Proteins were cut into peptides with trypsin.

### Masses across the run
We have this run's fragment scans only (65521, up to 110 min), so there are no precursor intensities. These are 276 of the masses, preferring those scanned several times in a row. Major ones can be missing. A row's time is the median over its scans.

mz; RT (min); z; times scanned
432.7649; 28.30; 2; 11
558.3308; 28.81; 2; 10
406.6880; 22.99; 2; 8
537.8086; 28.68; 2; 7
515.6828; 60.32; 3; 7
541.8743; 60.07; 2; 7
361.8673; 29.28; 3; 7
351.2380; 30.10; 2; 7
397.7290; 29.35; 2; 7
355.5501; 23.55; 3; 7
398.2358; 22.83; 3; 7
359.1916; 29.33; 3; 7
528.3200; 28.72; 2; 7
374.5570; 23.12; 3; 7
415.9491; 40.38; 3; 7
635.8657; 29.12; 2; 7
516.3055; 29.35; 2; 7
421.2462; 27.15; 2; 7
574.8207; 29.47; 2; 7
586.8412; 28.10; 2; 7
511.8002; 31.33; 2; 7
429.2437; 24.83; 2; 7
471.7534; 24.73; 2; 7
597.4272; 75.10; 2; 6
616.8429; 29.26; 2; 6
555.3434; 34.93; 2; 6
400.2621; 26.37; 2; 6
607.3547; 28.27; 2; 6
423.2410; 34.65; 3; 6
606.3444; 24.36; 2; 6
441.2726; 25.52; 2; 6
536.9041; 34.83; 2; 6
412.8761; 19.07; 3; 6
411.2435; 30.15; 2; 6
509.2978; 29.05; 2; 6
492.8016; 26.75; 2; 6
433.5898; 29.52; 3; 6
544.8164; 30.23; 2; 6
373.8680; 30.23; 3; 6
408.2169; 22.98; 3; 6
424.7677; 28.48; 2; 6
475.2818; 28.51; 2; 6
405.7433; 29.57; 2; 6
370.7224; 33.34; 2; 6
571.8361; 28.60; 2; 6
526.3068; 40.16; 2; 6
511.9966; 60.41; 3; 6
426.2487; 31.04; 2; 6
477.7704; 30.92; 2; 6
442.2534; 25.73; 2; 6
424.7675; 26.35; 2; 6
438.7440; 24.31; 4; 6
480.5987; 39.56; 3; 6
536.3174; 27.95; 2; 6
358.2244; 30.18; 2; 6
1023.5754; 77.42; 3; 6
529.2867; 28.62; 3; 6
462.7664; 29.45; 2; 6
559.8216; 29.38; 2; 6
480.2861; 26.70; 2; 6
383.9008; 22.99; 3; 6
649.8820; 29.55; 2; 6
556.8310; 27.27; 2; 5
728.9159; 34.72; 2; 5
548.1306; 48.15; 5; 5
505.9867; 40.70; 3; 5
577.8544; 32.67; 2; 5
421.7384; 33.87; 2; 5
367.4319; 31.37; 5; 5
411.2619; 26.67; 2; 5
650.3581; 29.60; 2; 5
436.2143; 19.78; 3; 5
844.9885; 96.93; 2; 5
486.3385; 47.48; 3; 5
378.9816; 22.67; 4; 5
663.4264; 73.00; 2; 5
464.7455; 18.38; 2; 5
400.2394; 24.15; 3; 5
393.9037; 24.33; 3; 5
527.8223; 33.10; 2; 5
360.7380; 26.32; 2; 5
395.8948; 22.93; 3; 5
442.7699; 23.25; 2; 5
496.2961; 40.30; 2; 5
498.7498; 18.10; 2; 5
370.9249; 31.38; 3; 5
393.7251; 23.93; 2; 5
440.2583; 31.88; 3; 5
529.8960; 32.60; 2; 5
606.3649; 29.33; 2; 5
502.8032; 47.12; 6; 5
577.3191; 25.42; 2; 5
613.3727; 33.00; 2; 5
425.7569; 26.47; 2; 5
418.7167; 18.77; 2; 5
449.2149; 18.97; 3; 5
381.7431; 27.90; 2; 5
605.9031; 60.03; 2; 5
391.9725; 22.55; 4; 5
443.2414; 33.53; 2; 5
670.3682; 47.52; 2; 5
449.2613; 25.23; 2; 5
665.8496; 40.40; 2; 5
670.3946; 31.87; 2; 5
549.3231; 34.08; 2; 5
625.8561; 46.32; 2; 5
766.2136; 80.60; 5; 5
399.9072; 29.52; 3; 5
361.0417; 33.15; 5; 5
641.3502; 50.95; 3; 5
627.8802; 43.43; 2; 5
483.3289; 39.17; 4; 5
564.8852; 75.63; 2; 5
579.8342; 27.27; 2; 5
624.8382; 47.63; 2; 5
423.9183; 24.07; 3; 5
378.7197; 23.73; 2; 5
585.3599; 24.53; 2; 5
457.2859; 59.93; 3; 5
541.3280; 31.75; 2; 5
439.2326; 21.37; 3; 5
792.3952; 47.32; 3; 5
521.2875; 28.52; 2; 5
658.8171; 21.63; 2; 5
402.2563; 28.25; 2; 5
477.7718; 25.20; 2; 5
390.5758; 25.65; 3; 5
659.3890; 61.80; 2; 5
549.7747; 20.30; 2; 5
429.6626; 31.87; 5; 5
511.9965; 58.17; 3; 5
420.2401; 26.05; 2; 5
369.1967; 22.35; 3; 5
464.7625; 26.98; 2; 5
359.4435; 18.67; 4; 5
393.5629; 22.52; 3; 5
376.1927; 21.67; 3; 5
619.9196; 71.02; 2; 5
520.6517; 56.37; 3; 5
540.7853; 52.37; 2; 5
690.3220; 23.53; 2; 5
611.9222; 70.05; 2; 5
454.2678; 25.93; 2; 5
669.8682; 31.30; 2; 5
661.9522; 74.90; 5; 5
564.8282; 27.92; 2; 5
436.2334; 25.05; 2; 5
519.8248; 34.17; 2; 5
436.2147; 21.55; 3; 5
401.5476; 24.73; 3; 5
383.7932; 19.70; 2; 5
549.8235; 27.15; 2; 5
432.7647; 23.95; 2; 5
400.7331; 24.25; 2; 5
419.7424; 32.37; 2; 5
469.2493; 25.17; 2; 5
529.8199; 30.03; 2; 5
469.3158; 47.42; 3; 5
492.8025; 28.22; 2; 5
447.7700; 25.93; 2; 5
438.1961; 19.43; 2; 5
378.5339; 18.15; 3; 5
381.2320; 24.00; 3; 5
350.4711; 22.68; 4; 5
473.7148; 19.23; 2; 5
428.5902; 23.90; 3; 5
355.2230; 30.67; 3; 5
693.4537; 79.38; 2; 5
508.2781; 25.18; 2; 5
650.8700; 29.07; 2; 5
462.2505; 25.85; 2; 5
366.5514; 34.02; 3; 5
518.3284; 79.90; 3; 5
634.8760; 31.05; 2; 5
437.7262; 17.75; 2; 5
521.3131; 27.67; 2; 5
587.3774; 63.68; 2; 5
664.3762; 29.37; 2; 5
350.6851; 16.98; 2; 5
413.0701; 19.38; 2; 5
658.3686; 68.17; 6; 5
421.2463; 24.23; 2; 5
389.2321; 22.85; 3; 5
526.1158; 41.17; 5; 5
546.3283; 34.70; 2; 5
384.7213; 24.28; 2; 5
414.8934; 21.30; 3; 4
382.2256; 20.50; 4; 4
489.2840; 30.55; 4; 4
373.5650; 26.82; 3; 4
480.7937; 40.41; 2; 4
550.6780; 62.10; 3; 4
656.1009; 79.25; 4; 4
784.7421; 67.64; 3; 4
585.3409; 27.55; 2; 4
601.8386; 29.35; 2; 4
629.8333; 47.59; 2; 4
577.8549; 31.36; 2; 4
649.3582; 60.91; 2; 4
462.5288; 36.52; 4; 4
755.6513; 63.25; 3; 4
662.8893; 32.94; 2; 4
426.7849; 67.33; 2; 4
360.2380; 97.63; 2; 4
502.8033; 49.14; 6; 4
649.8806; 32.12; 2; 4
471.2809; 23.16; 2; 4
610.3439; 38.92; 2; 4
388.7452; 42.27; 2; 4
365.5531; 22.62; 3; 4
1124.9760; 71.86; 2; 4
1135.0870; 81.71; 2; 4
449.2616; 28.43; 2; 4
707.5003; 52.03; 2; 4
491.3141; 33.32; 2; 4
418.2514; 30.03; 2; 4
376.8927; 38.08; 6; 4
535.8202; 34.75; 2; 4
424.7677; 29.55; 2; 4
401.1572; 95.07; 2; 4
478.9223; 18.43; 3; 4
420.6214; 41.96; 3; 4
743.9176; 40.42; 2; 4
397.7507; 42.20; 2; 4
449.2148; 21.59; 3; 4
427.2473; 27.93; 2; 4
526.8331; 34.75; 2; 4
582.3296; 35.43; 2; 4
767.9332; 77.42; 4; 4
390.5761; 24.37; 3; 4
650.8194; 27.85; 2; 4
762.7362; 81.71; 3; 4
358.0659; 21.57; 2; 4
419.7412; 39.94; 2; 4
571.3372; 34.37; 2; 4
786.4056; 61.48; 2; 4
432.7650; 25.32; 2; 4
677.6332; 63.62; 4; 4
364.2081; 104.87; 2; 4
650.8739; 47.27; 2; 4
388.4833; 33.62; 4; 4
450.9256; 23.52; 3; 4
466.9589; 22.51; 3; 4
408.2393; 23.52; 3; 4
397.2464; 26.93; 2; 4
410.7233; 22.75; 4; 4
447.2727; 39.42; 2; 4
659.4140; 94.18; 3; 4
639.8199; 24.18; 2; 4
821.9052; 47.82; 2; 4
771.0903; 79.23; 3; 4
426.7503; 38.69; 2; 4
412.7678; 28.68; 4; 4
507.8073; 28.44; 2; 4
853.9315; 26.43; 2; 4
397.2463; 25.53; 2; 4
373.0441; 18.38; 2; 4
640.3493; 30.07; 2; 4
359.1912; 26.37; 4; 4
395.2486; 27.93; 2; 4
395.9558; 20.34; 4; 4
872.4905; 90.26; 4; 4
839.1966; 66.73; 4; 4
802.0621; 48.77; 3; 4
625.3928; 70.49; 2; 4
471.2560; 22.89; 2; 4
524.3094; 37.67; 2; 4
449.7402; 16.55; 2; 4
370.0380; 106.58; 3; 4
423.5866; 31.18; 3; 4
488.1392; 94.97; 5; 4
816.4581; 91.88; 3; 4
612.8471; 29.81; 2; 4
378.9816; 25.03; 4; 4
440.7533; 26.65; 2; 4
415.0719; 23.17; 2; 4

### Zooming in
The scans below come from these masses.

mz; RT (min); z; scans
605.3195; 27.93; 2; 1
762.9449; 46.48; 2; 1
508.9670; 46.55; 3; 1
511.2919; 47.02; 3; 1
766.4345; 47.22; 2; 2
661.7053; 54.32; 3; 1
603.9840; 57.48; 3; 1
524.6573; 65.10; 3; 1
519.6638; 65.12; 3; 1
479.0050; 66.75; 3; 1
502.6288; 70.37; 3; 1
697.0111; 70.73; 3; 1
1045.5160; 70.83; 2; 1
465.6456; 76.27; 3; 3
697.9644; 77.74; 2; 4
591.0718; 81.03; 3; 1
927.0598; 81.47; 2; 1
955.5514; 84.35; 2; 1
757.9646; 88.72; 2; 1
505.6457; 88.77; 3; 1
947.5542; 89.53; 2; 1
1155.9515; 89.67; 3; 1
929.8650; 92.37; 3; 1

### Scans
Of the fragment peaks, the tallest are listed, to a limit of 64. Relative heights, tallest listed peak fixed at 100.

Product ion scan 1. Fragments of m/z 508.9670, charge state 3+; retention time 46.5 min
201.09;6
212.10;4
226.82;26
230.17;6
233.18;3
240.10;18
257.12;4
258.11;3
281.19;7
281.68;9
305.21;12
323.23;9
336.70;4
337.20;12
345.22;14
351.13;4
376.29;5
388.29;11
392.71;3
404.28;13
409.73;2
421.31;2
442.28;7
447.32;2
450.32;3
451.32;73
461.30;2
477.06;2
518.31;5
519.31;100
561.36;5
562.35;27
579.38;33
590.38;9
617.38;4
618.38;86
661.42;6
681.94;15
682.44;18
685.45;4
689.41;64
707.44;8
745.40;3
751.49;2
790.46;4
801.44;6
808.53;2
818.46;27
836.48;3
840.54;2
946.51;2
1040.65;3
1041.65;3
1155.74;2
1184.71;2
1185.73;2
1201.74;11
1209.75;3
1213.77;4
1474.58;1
Fragment annotation:
y1: 451.32
y2: 579.38
y3: 707.44
y4: 836.48
b1: 404.28
b2: 519.31
b3: 618.38
b4: 689.41
b5: 818.46
b6: 946.51
y2-18: 561.36
y2-17: 562.35
y2-17^2+: 281.68
a1: 376.29
a3: 590.38
a4: 661.42
a5: 790.46
int(AE): 201.09
int(EQ-18): 240.10
int(QQ): 257.12
int(EQ): 258.11
whole tag: 305.21
Possible identities:
  (tmtpro)-VDVAEQQK(tmtpro) [confident, 99%]

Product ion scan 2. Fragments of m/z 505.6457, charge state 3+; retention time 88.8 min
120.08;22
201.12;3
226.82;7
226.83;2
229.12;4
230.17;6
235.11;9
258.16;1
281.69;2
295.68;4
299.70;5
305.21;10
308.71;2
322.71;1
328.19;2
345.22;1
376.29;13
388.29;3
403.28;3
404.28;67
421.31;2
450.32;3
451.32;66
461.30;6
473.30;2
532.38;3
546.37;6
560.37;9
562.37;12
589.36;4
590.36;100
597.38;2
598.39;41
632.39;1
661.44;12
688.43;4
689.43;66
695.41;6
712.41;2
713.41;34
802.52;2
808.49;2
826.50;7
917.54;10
Fragment annotation:
y1: 451.32
y2: 598.39
y2^2+: 299.70
y3: 713.41
y4: 826.50
b1: 404.28
b2: 590.36
b3: 689.43
b4: 802.52
b5: 917.54
y3-18: 695.41
y4-18: 808.49
a1: 376.29
a2: 562.37
a3: 661.44
int(LD-28): 201.12
int(LD): 229.12
int(VLD): 328.19
immonium F: 120.08
whole tag: 305.21
Possible identities:
  (tmtpro)-VWVLDFK(tmtpro) [confident, 99%]

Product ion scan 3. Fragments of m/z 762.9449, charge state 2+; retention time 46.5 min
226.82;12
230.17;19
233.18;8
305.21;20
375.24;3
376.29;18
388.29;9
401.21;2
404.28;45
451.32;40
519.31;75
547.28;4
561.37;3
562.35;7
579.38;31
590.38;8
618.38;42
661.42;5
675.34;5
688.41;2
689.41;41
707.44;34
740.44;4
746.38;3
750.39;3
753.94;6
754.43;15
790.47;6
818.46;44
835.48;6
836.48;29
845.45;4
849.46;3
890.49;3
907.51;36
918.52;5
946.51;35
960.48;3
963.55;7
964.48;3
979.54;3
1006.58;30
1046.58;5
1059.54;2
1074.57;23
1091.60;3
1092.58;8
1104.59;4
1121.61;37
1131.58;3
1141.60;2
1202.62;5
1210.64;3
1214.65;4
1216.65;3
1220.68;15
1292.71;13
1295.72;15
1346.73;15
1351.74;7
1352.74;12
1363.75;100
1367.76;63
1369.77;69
The same neutral mass as scan 1, in a different charge state and at about the same time. The peaks in common include scan 1's b3, b4, b5, b6, y1, y2, y3 and y4.
Fragment annotation:
y1: 451.32
y2: 579.38
y3: 707.44
y4: 836.48
y5: 907.51
y6: 1006.58
y7: 1121.61
b1: 404.28
b2: 519.31
b3: 618.38
b4: 689.41
b5: 818.46
b6: 946.51
b7: 1074.57
y2-18: 561.37
y2-17: 562.35
y5-17: 890.49
y7-17: 1104.59
a1: 376.29
a3: 590.38
a4: 661.42
a5: 790.47
a6: 918.52
a7: 1046.58
parent-18^2+: 753.94
parent-17^2+: 754.43
whole tag: 305.21
Possible identities:
  (tmtpro)-VDVAEQQK(tmtpro) [confident, 99%]

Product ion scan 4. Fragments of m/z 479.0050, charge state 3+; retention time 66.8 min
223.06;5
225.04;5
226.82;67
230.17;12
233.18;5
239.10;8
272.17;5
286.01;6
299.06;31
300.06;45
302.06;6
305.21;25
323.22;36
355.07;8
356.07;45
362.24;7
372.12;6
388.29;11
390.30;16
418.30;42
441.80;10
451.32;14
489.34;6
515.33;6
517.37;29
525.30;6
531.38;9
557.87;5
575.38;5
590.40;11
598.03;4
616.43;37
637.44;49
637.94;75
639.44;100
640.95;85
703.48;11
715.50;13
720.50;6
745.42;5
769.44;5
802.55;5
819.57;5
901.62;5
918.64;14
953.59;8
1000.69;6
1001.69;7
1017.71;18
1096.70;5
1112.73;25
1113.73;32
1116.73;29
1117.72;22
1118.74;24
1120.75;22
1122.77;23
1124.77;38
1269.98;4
Fragment annotation:
y3: 720.50
y4: 819.57
y5: 918.64
y6: 1017.71
b1: 418.30
b2: 517.37
b3: 616.43
b4: 715.50
y2-17: 590.40
y3-17: 703.48
y4-17: 802.55
y5-17: 901.62
y6-17: 1000.69
a1: 390.30
whole tag: 305.21
y6-17 iso1: 1001.69
Possible identities:
  (tmtpro)-IVVVLK(tmtpro)R [leaning, 70%]

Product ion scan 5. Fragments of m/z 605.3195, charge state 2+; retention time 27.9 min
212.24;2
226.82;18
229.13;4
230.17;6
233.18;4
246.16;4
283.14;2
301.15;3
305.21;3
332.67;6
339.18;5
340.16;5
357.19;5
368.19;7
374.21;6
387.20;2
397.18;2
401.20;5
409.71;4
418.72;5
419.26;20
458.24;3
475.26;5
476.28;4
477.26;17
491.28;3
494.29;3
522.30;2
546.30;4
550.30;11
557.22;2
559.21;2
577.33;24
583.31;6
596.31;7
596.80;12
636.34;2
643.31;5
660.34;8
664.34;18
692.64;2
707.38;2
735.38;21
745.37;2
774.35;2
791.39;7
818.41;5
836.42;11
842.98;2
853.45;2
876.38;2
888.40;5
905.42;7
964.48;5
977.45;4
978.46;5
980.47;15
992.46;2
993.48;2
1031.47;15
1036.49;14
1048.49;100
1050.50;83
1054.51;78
Fragment annotation:
y2: 246.16
y3: 374.21
y4: 475.26
y5: 546.30
y6: 660.34
y7: 791.39
b1: 419.26
b2: 550.30
b3: 664.34
b4: 735.38
b5: 836.42
b6: 964.48
y2-17: 229.13
y3-17: 357.19
y4-17: 458.24
y6-17: 643.31
y7-17: 774.35
b5-18: 818.41
a2: 522.30
a3: 636.34
a4: 707.38
parent-18^2+: 596.31
parent-17^2+: 596.80
int(ATQ-18): 283.14
int(ATQ): 301.15
whole tag: 305.21
Possible identities:
  (tmtpro)-NMNATQAR [confident, 99%]

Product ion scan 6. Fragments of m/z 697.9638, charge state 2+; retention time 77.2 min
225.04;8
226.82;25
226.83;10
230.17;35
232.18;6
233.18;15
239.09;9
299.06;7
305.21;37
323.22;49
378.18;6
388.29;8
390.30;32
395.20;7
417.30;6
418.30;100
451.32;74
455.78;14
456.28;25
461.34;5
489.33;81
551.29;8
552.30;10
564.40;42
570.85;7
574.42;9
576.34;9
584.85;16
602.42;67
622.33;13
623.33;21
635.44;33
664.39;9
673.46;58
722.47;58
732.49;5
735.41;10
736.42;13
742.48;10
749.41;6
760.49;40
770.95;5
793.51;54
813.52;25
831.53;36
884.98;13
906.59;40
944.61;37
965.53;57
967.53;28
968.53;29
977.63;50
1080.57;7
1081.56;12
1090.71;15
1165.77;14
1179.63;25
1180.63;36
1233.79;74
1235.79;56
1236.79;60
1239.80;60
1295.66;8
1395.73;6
Fragment annotation:
y1: 451.32
y2: 564.40
y3: 635.44
y4: 722.47
y5: 793.51
y6: 906.59
y7: 977.63
b1: 418.30
b2: 489.33
b3: 602.42
b4: 673.46
b5: 760.49
b6: 831.53
b7: 944.61
b5-18: 742.48
b6-18: 813.52
a1: 390.30
a2: 461.34
a3: 574.42
a5: 732.49
whole tag: 305.21
Possible identities:
  (tmtpro)-LALASALK(tmtpro) [confident, 99%]

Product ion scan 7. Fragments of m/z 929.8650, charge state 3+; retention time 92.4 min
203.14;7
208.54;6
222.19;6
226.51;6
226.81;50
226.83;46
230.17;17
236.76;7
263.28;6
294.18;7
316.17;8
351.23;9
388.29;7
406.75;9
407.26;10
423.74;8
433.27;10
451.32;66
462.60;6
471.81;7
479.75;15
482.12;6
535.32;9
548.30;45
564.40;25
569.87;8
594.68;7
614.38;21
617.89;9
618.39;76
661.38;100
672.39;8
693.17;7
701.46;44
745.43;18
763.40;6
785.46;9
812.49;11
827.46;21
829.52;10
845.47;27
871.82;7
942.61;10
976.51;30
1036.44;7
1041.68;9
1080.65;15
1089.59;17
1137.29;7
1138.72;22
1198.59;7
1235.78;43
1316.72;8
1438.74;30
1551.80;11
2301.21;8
Fragment annotation:
y1: 451.32
y2: 564.40
y3: 701.46
y3^2+: 351.23
y4: 829.52
y5: 942.61
y5^2+: 471.81
y6: 1041.68
y7: 1138.72
y7^2+: 569.87
y8: 1235.78
y8^2+: 618.39
b1: 433.27
b2: 548.30
b3: 661.38
b5: 845.47
b6: 976.51
b7: 1089.59
b11: 1551.80
y4-17: 812.49
y4-17^2+: 406.75
b5-18: 827.46
int(PPV): 294.18
int(LPPV): 407.26
int(PPVLQ): 535.32
int(PPVLQH): 672.39
Possible identities:
  (tmtpro)-QDLPSMLSFDLPPVLQHLK(tmtpro) picked at isotope +1 [confident, 99%]

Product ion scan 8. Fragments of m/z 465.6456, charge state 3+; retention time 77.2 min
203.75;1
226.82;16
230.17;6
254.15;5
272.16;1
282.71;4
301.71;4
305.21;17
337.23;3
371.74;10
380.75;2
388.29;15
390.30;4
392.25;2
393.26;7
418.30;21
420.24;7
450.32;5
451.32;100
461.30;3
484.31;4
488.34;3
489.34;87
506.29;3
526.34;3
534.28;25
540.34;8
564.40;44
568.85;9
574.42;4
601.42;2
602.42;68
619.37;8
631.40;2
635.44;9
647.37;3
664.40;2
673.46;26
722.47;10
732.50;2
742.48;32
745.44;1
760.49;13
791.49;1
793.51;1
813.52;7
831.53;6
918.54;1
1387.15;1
Same neutral mass as scan 6, at another charge and at about the same time. Shared peaks include scan 6's b4, b5, b6, y1, y2, y3, y4 and y5.
Fragment annotation:
y1: 451.32
y2: 564.40
y2^2+: 282.71
y3: 635.44
y4: 722.47
y5: 793.51
b1: 418.30
b2: 489.34
b3: 602.42
b4: 673.46
b5: 760.49
b6: 831.53
b5-18: 742.48
b6-18: 813.52
a1: 390.30
a3: 574.42
a5: 732.50
int(LAS-18): 254.15
int(LAS): 272.16
whole tag: 305.21
Possible identities:
  (tmtpro)-LALASALK(tmtpro) [confident, 99%]

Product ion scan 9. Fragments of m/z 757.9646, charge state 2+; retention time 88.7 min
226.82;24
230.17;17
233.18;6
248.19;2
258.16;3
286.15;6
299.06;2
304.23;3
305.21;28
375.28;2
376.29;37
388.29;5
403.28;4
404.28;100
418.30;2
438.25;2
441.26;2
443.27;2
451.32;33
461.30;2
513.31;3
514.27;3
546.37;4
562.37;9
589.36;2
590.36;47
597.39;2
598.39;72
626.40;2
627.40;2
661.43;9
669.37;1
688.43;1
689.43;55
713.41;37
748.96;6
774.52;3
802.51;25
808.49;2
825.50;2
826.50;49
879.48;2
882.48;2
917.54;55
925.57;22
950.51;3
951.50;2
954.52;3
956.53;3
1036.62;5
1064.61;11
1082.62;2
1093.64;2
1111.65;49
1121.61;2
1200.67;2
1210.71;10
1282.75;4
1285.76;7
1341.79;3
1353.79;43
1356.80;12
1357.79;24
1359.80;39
The same neutral mass as scan 2, at another charge and at about the same time. Shared peaks include that scan's b2, b3, b4, b5, y1, y2, y3 and y4.
Fragment annotation:
y1: 451.32
y2: 598.39
y3: 713.41
y4: 826.50
y5: 925.57
y6: 1111.65
b1: 404.28
b2: 590.36
b3: 689.43
b4: 802.51
b5: 917.54
b6: 1064.61
y4-18: 808.49
y6-18: 1093.64
a1: 376.29
a2: 562.37
a3: 661.43
a4: 774.52
a6: 1036.62
parent-18^2+: 748.96
int(WV-28): 258.16
int(WV): 286.15
int(WVLD): 514.27
whole tag: 305.21
Possible identities:
  (tmtpro)-VWVLDFK(tmtpro) [confident, 99%]

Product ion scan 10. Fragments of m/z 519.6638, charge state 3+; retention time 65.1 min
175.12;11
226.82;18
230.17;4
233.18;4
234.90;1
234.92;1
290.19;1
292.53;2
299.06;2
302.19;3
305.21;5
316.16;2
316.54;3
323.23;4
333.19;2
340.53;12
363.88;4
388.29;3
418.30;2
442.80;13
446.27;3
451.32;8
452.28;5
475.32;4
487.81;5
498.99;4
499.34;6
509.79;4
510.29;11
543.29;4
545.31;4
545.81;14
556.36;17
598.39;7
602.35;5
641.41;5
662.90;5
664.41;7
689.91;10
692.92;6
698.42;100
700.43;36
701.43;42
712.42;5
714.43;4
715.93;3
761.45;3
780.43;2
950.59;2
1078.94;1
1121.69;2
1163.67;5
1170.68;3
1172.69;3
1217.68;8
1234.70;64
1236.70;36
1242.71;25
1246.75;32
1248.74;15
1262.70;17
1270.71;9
Fragment annotation:
y1: 175.12
y3: 333.19
y4: 446.27
b1: 452.28
b2^2+: 442.80
b3^2+: 499.34
b4^2+: 556.36
b6^2+: 641.41
y3-17: 316.16
y5-17: 543.29
whole tag: 305.21
Possible identities:
  (tmtpro)-FK(tmtpro)LNLGTR [fairly confident, 85%]

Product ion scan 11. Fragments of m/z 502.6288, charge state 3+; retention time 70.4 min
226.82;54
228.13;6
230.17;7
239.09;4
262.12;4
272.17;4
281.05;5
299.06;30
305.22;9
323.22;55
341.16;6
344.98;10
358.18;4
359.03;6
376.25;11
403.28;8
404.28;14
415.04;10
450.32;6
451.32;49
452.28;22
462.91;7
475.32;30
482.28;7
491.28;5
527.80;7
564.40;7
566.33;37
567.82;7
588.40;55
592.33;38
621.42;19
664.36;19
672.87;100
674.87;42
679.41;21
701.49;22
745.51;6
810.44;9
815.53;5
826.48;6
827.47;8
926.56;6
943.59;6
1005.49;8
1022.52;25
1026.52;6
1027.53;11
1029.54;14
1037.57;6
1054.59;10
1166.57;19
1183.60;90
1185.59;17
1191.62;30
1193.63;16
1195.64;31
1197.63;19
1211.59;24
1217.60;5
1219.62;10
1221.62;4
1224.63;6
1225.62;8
Fragment annotation: none
Possible identities: no confident match
Several fragments fit a peptide of similar m/z: (tmtpro)-AVILNAGIK(tmtpro) (3+), giving y1 451.32, b2 475.32, y2 564.40, b3 588.40, y3 621.42, b4 701.49, b5 815.53, b7 943.59

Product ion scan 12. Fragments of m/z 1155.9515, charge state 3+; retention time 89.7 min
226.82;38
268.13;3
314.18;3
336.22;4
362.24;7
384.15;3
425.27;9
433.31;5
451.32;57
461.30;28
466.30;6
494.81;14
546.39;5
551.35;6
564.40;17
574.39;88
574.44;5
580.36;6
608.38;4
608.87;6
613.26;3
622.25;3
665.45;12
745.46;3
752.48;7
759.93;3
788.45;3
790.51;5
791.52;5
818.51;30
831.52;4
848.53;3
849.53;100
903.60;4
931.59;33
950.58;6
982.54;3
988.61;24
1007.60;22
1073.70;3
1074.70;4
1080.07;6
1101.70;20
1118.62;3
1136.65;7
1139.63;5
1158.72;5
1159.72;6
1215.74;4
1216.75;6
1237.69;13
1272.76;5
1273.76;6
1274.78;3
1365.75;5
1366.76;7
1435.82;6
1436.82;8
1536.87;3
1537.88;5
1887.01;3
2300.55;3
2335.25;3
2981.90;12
Fragment annotation:
y1: 451.32
y2: 564.40
y3: 665.45
y4: 752.48
y5: 849.53
y5^2+: 425.27
y6: 950.58
y7: 1007.60
y8: 1136.65
y9: 1237.69
y11: 1365.75
b1: 362.24
b2: 461.30
b3: 574.39
b5: 818.51
b6: 931.59
b7: 988.61
b8: 1101.70
b9: 1158.72
b10: 1215.74
b11: 1272.76
b12: 1435.82
b13: 1536.87
y5-18: 831.52
a2: 433.31
a3: 546.39
a5: 790.51
a6: 903.60
a8: 1073.70
b9 iso1: 1159.72
y11 iso1: 1366.76
b12 iso1: 1436.82
b13 iso1: 1537.88
Possible identities:
  (tmtpro)-GVLPFLGLGGGYTGYETNGATEGTPSTIK(tmtpro) [confident, 99%]

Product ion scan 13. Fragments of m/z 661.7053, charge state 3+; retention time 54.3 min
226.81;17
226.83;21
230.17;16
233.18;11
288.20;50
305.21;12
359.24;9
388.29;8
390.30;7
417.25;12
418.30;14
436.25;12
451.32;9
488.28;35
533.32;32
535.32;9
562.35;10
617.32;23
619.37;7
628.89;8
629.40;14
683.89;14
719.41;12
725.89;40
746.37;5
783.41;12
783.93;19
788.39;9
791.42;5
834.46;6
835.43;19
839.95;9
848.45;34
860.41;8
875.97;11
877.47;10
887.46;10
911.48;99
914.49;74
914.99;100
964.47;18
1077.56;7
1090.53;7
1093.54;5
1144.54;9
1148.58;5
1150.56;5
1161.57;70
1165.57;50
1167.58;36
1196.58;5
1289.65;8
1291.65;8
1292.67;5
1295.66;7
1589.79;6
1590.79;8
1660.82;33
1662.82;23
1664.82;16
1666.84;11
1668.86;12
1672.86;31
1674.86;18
Fragment annotation:
y2: 288.20
y3: 417.25
y5: 617.32
y6: 746.37
y7: 860.41
y10^2+: 725.89
y11^2+: 783.41
b1: 418.30
b2: 533.32
b5^2+: 562.35
b6^2+: 619.37
b7^2+: 683.89
b8^2+: 719.41
b9^2+: 783.93
b10^2+: 848.45
b10-17^2+: 839.95
a1: 390.30
whole tag: 305.21
Possible identities:
  (tmtpro)-LDSAK(tmtpro)NEAEEIR [confident, 99%]
Likely co-fragmented peptide: (tmtpro)-MVNADELAR (2+), giving y3 359.24, y4 488.28, b2 535.32, y7 788.39, b5 835.43, y8 887.46, b6 964.47, b7 1077.56

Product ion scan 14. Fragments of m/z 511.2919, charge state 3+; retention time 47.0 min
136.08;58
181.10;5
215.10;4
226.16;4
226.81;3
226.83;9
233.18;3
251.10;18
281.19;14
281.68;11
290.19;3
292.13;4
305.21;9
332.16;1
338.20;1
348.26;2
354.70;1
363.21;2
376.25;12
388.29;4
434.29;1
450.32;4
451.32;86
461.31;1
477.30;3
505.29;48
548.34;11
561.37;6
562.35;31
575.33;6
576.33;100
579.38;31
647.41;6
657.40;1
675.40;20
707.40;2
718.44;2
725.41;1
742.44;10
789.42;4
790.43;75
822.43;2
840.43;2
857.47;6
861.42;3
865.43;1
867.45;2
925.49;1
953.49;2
Fragment annotation:
y1: 451.32
y1^2+: 226.16
y2: 579.38
y2^2+: 290.19
y3: 742.44
y4: 857.47
b1: 376.25
b2: 505.29
b3: 576.33
b4: 675.40
b5: 790.43
b6: 953.49
y1-17: 434.29
y2-18: 561.37
y2-17: 562.35
y2-17^2+: 281.68
y3-17: 725.41
y3-17^2+: 363.21
y4-17: 840.43
a1: 348.26
a2: 477.30
a3: 548.34
a4: 647.41
int(VD): 215.10
int(YQ): 292.13
immonium Y: 136.08
whole tag: 305.21
Possible identities:
  (tmtpro)-AEAVDYQK(tmtpro) [confident, 99%]

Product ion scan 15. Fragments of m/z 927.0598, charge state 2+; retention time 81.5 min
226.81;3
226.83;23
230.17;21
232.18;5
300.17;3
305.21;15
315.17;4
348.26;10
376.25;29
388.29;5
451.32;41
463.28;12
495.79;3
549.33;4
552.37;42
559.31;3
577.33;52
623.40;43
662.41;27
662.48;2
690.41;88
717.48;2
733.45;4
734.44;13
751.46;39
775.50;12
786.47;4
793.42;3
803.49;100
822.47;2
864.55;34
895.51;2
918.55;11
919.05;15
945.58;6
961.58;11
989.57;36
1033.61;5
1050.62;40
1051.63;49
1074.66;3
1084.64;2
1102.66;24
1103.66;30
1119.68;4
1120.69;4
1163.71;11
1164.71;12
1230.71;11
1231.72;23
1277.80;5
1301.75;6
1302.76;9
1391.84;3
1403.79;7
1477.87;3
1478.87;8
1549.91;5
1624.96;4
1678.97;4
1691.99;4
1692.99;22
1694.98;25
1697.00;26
Fragment annotation:
y1: 451.32
y2: 552.37
y3: 623.40
y4: 751.46
y5: 864.55
y6: 1050.62
y7: 1163.71
y10: 1477.87
b1: 376.25
b2: 463.28
b3: 577.33
b4: 690.41
b5: 803.49
b6: 989.57
b7: 1102.66
b8: 1230.71
b9: 1301.75
y4-18: 733.45
y4-17: 734.44
b3-18: 559.31
b5-17: 786.47
b7-18: 1084.64
a1: 348.26
a3: 549.33
a4: 662.41
a6: 961.58
a7: 1074.66
parent-17^2+: 918.55
int(IW): 300.17
int(SNL): 315.17
whole tag: 305.21
parent-17^2+ iso1: 919.05
y6 iso1: 1051.63
b7 iso1: 1103.66
y7 iso1: 1164.71
Possible identities:
  (tmtpro)-ASNLIWLQATK(tmtpro) [confident, 99%]

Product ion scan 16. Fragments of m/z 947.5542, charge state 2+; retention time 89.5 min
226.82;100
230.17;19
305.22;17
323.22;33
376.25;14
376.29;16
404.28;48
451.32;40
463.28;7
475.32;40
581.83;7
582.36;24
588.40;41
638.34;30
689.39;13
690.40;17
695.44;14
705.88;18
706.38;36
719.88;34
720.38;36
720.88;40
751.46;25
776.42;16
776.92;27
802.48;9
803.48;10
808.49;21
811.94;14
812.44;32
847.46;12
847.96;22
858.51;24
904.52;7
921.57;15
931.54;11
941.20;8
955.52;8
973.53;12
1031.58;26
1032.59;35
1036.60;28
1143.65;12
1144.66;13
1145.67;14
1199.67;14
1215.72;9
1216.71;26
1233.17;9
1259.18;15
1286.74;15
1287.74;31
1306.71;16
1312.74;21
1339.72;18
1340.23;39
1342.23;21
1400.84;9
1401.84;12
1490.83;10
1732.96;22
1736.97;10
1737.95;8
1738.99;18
Fragment annotation:
y1: 451.32
y2: 582.36
y3: 695.44
y4: 858.51
y5: 973.53
y7: 1143.65
y8: 1306.71
y10: 1490.83
b1: 404.28
b2: 475.32
b3: 588.40
b4: 751.46
b5: 808.49
b6: 921.57
b7: 1036.60
b8: 1199.67
b9: 1312.74
y5-18: 955.52
a1: 376.29
whole tag: 305.22
Possible identities:
  (tmtpro)-VALYGIDYLMK(tmtpro) [confident, 99%]

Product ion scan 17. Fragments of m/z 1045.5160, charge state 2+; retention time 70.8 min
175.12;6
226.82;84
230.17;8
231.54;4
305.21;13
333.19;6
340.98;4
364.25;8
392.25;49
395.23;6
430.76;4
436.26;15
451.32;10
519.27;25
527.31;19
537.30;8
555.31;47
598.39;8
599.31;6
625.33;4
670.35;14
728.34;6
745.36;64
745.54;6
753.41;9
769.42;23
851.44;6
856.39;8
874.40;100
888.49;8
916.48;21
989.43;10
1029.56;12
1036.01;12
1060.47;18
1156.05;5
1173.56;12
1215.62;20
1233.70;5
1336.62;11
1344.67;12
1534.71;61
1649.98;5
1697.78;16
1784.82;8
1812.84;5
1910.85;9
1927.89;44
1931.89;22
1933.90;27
Fragment annotation:
y1: 175.12
y3: 333.19
y4: 519.27
y6: 745.36
y7: 874.40
y8: 989.43
y9: 1060.47
y10: 1173.56
y11: 1336.62
y13: 1534.71
y14: 1697.78
b1: 392.25
b2: 555.31
b4: 753.41
b6: 1029.56
b8: 1215.62
b9: 1344.67
y6-17: 728.34
y7-18: 856.39
b2-18: 537.30
a1: 364.25
a2: 527.31
parent-18^2+: 1036.01
whole tag: 305.21
Possible identities:
  (tmtpro)-SYPTYLADEPEWASR picked at isotope +1 [confident, 99%]

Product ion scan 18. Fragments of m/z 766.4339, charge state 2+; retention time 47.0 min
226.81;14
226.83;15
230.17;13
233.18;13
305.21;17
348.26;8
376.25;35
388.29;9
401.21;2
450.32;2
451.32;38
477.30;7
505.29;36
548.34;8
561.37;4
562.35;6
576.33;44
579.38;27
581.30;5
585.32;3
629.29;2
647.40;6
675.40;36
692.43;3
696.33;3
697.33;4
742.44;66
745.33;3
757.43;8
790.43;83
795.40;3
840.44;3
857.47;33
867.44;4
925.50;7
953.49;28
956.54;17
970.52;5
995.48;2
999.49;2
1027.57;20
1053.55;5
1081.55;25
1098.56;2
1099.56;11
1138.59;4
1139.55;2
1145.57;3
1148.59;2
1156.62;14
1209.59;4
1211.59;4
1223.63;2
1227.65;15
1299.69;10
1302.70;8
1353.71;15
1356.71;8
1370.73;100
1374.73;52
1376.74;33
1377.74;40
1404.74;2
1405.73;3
The same neutral mass as scan 14, in a different charge state and at about the same time. Recurring here: scan 14's b3, b4, b5, b6, y1, y2, y3 and y4.
Fragment annotation:
y1: 451.32
y2: 579.38
y3: 742.44
y4: 857.47
y5: 956.54
y6: 1027.57
y7: 1156.62
b1: 376.25
b2: 505.29
b3: 576.33
b4: 675.40
b5: 790.43
b6: 953.49
b7: 1081.55
y2-18: 561.37
y2-17: 562.35
y4-17: 840.44
a1: 348.26
a2: 477.30
a3: 548.34
a4: 647.40
a6: 925.50
a7: 1053.55
parent-18^2+: 757.43
whole tag: 305.21
Possible identities:
  (tmtpro)-AEAVDYQK(tmtpro) [confident, 99%]

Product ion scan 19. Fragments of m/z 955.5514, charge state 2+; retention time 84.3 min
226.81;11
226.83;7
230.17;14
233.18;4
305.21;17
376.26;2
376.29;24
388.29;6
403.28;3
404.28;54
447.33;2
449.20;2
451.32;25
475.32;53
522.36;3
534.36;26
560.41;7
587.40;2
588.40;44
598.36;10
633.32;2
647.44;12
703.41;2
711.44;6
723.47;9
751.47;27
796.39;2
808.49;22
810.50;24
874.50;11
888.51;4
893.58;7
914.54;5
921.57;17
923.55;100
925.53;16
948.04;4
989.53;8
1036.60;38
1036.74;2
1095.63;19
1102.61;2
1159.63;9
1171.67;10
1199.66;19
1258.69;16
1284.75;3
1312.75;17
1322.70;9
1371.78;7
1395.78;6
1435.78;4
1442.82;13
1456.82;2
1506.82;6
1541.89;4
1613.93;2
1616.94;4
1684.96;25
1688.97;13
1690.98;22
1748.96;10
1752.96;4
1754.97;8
Against scan 16, this peptide measures about 15.99 Da heavier. Shared peaks include scan 16's b3, b4, b5, b6, b7, b8, b9 and y1. Shifted by that mass: scan 16's y2 to 598.36, y3 to 711.44, y4 to 874.50, y5 to 989.53, y7 to 1159.63.
Fragment annotation:
y1: 451.32
y2: 598.36
y3: 711.44
y4: 874.50
y5: 989.53
y6: 1102.61
y7: 1159.63
y8: 1322.70
y9: 1435.78
y10: 1506.82
b1: 404.28
b2: 475.32
b3: 588.40
b4: 751.47
b5: 808.49
b6: 921.57
b7: 1036.60
b8: 1199.66
b9: 1312.75
y2-64: 534.36
y3-64: 647.44
y4-64: 810.50
y5-64: 925.53
y7-64: 1095.63
y8-64: 1258.69
y9-64: 1371.78
y10-64: 1442.82
b10-64: 1395.78
a1: 376.29
a2: 447.33
a3: 560.41
a4: 723.47
a6: 893.58
a8: 1171.67
a9: 1284.75
parent-64^2+: 923.55
int(YGID): 449.20
whole tag: 305.21
Possible identities:
  (tmtpro)-VALYGIDYLM(ox)K(tmtpro) [confident, 99%]

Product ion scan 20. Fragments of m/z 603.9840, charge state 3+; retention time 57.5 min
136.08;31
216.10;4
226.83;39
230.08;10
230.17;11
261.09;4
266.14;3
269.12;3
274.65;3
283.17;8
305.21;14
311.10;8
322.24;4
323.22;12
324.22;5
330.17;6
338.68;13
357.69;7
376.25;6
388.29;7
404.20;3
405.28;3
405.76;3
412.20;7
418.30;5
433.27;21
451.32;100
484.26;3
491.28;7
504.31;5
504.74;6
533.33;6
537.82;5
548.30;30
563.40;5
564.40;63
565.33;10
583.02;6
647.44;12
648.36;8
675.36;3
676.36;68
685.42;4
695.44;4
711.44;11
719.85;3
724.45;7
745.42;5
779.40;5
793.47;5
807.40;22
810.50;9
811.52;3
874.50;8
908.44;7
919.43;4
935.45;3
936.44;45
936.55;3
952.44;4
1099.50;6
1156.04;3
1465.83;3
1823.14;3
Fragment annotation:
y1: 451.32
y2: 564.40
y3: 711.44
y4: 874.50
b1: 433.27
b2: 548.30
b3: 676.36
b4: 807.40
b5: 936.44
b6: 1099.50
y3-64: 647.44
y4-64: 810.50
a1: 405.28
a3: 648.36
a4: 779.40
a5: 908.44
int(ME): 261.09
int(YM(ox)): 311.10
immonium Y: 136.08
whole tag: 305.21
Possible identities:
  (tmtpro)-QDQMEYM(ox)LK(tmtpro) [confident, 99%]

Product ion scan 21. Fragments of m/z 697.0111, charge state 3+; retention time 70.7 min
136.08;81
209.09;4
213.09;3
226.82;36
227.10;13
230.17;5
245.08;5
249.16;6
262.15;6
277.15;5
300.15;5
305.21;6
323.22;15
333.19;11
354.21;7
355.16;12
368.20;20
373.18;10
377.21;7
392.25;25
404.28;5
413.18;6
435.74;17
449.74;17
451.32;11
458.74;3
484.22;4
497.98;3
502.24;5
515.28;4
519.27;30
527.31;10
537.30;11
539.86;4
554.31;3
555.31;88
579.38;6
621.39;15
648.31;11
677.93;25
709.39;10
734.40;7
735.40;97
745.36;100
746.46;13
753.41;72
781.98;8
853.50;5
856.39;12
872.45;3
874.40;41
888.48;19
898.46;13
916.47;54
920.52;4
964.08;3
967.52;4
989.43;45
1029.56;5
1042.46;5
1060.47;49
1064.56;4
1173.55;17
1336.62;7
Fragment annotation:
y2: 262.15
y3: 333.19
y4: 519.27
y5: 648.31
y6: 745.36
y6^2+: 373.18
y7: 874.40
y8: 989.43
y9: 1060.47
y10: 1173.55
y11: 1336.62
b1: 392.25
b2: 555.31
b4: 753.41
b5: 916.47
b6: 1029.56
y4-17: 502.24
y7-18: 856.39
y9-18: 1042.46
b2-18: 537.30
b4-18: 735.40
b5-18: 898.46
a2: 527.31
a5: 888.48
int(EP-18): 209.09
int(EP): 227.10
int(DE): 245.08
int(YL-28): 249.16
int(YL): 277.15
int(LAD): 300.15
int(PEW): 413.18
int(PEWA): 484.22
immonium Y: 136.08
whole tag: 305.21
Possible identities:
  (tmtpro)-SYPTYLADEPEWASR [confident, 99%]

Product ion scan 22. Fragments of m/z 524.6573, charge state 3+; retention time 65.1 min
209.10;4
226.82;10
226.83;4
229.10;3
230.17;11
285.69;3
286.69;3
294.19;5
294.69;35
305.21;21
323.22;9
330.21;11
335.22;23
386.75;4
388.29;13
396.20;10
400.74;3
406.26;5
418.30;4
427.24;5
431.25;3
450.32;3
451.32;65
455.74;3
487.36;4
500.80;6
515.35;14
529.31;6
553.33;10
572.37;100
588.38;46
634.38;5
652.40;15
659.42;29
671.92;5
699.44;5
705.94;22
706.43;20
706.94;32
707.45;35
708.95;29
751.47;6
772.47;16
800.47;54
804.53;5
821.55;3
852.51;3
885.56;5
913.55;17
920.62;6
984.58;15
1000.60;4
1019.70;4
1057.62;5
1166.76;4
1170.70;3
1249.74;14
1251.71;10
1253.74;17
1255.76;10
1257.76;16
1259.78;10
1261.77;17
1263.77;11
Fragment annotation:
y1: 451.32
y2: 588.38
y2^2+: 294.69
y3: 659.42
y3^2+: 330.21
y4^2+: 386.75
y6: 1000.60
y6^2+: 500.80
y7: 1057.62
y7^2+: 529.31
y8: 1170.70
b2: 515.35
b3: 572.37
b5: 800.47
b6: 913.55
b7: 984.58
a2: 487.36
a5: 772.47
a6: 885.56
int(AH): 209.10
int(PM): 229.10
whole tag: 305.21
Possible identities:
  (tmtpro)-PLGPMLAHK(tmtpro) [confident, 99%]

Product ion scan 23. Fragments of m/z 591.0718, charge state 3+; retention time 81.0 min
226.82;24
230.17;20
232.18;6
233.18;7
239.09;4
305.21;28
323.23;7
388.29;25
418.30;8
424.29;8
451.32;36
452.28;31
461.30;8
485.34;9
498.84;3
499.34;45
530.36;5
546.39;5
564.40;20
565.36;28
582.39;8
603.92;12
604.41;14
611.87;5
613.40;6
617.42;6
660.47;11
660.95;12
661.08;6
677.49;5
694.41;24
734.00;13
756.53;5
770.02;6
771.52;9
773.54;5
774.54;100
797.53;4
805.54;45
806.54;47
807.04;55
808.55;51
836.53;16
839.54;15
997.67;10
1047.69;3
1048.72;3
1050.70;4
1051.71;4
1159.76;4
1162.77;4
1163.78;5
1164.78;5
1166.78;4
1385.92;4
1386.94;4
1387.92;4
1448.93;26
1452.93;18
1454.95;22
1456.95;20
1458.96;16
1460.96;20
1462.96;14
Fragment annotation:
y1: 451.32
y2: 564.40
y3: 677.49
y4: 774.54
y5^2+: 603.92
y6^2+: 660.47
b1: 452.28
b2: 565.36
b3: 997.67
b3^2+: 499.34
b5^2+: 604.41
b6^2+: 660.95
y2-18: 546.39
y4-18: 756.53
a1: 424.29
whole tag: 305.21
Possible identities:
  (tmtpro)-FLK(tmtpro)PLLK(tmtpro) [confident, 99%]

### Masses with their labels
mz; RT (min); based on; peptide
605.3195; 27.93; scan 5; (tmtpro)-NMNATQAR
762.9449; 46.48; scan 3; (tmtpro)-VDVAEQQK(tmtpro)
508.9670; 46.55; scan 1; (tmtpro)-VDVAEQQK(tmtpro)
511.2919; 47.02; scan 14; (tmtpro)-AEAVDYQK(tmtpro)
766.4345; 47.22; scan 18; (tmtpro)-AEAVDYQK(tmtpro)
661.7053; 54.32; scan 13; (tmtpro)-LDSAK(tmtpro)NEAEEIR
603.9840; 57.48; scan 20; (tmtpro)-QDQMEYM(ox)LK(tmtpro)
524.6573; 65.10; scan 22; (tmtpro)-PLGPMLAHK(tmtpro)
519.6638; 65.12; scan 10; (tmtpro)-FK(tmtpro)LNLGTR
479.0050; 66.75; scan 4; (tmtpro)-IVVVLK(tmtpro)R (uncertain)
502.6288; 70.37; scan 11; unassigned
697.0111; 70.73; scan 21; (tmtpro)-SYPTYLADEPEWASR
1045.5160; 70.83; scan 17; (tmtpro)-SYPTYLADEPEWASR picked at isotope +1
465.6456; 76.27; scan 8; (tmtpro)-LALASALK(tmtpro)
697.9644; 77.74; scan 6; (tmtpro)-LALASALK(tmtpro)
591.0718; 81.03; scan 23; (tmtpro)-FLK(tmtpro)PLLK(tmtpro)
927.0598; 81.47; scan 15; (tmtpro)-ASNLIWLQATK(tmtpro)
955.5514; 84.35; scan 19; (tmtpro)-VALYGIDYLM(ox)K(tmtpro)
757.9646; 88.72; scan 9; (tmtpro)-VWVLDFK(tmtpro)
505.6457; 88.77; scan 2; (tmtpro)-VWVLDFK(tmtpro)
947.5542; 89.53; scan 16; (tmtpro)-VALYGIDYLMK(tmtpro)
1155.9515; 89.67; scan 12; (tmtpro)-GVLPFLGLGGGYTGYETNGATEGTPSTIK(tmtpro)
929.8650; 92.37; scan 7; (tmtpro)-QDLPSMLSFDLPPVLQHLK(tmtpro) picked at isotope +1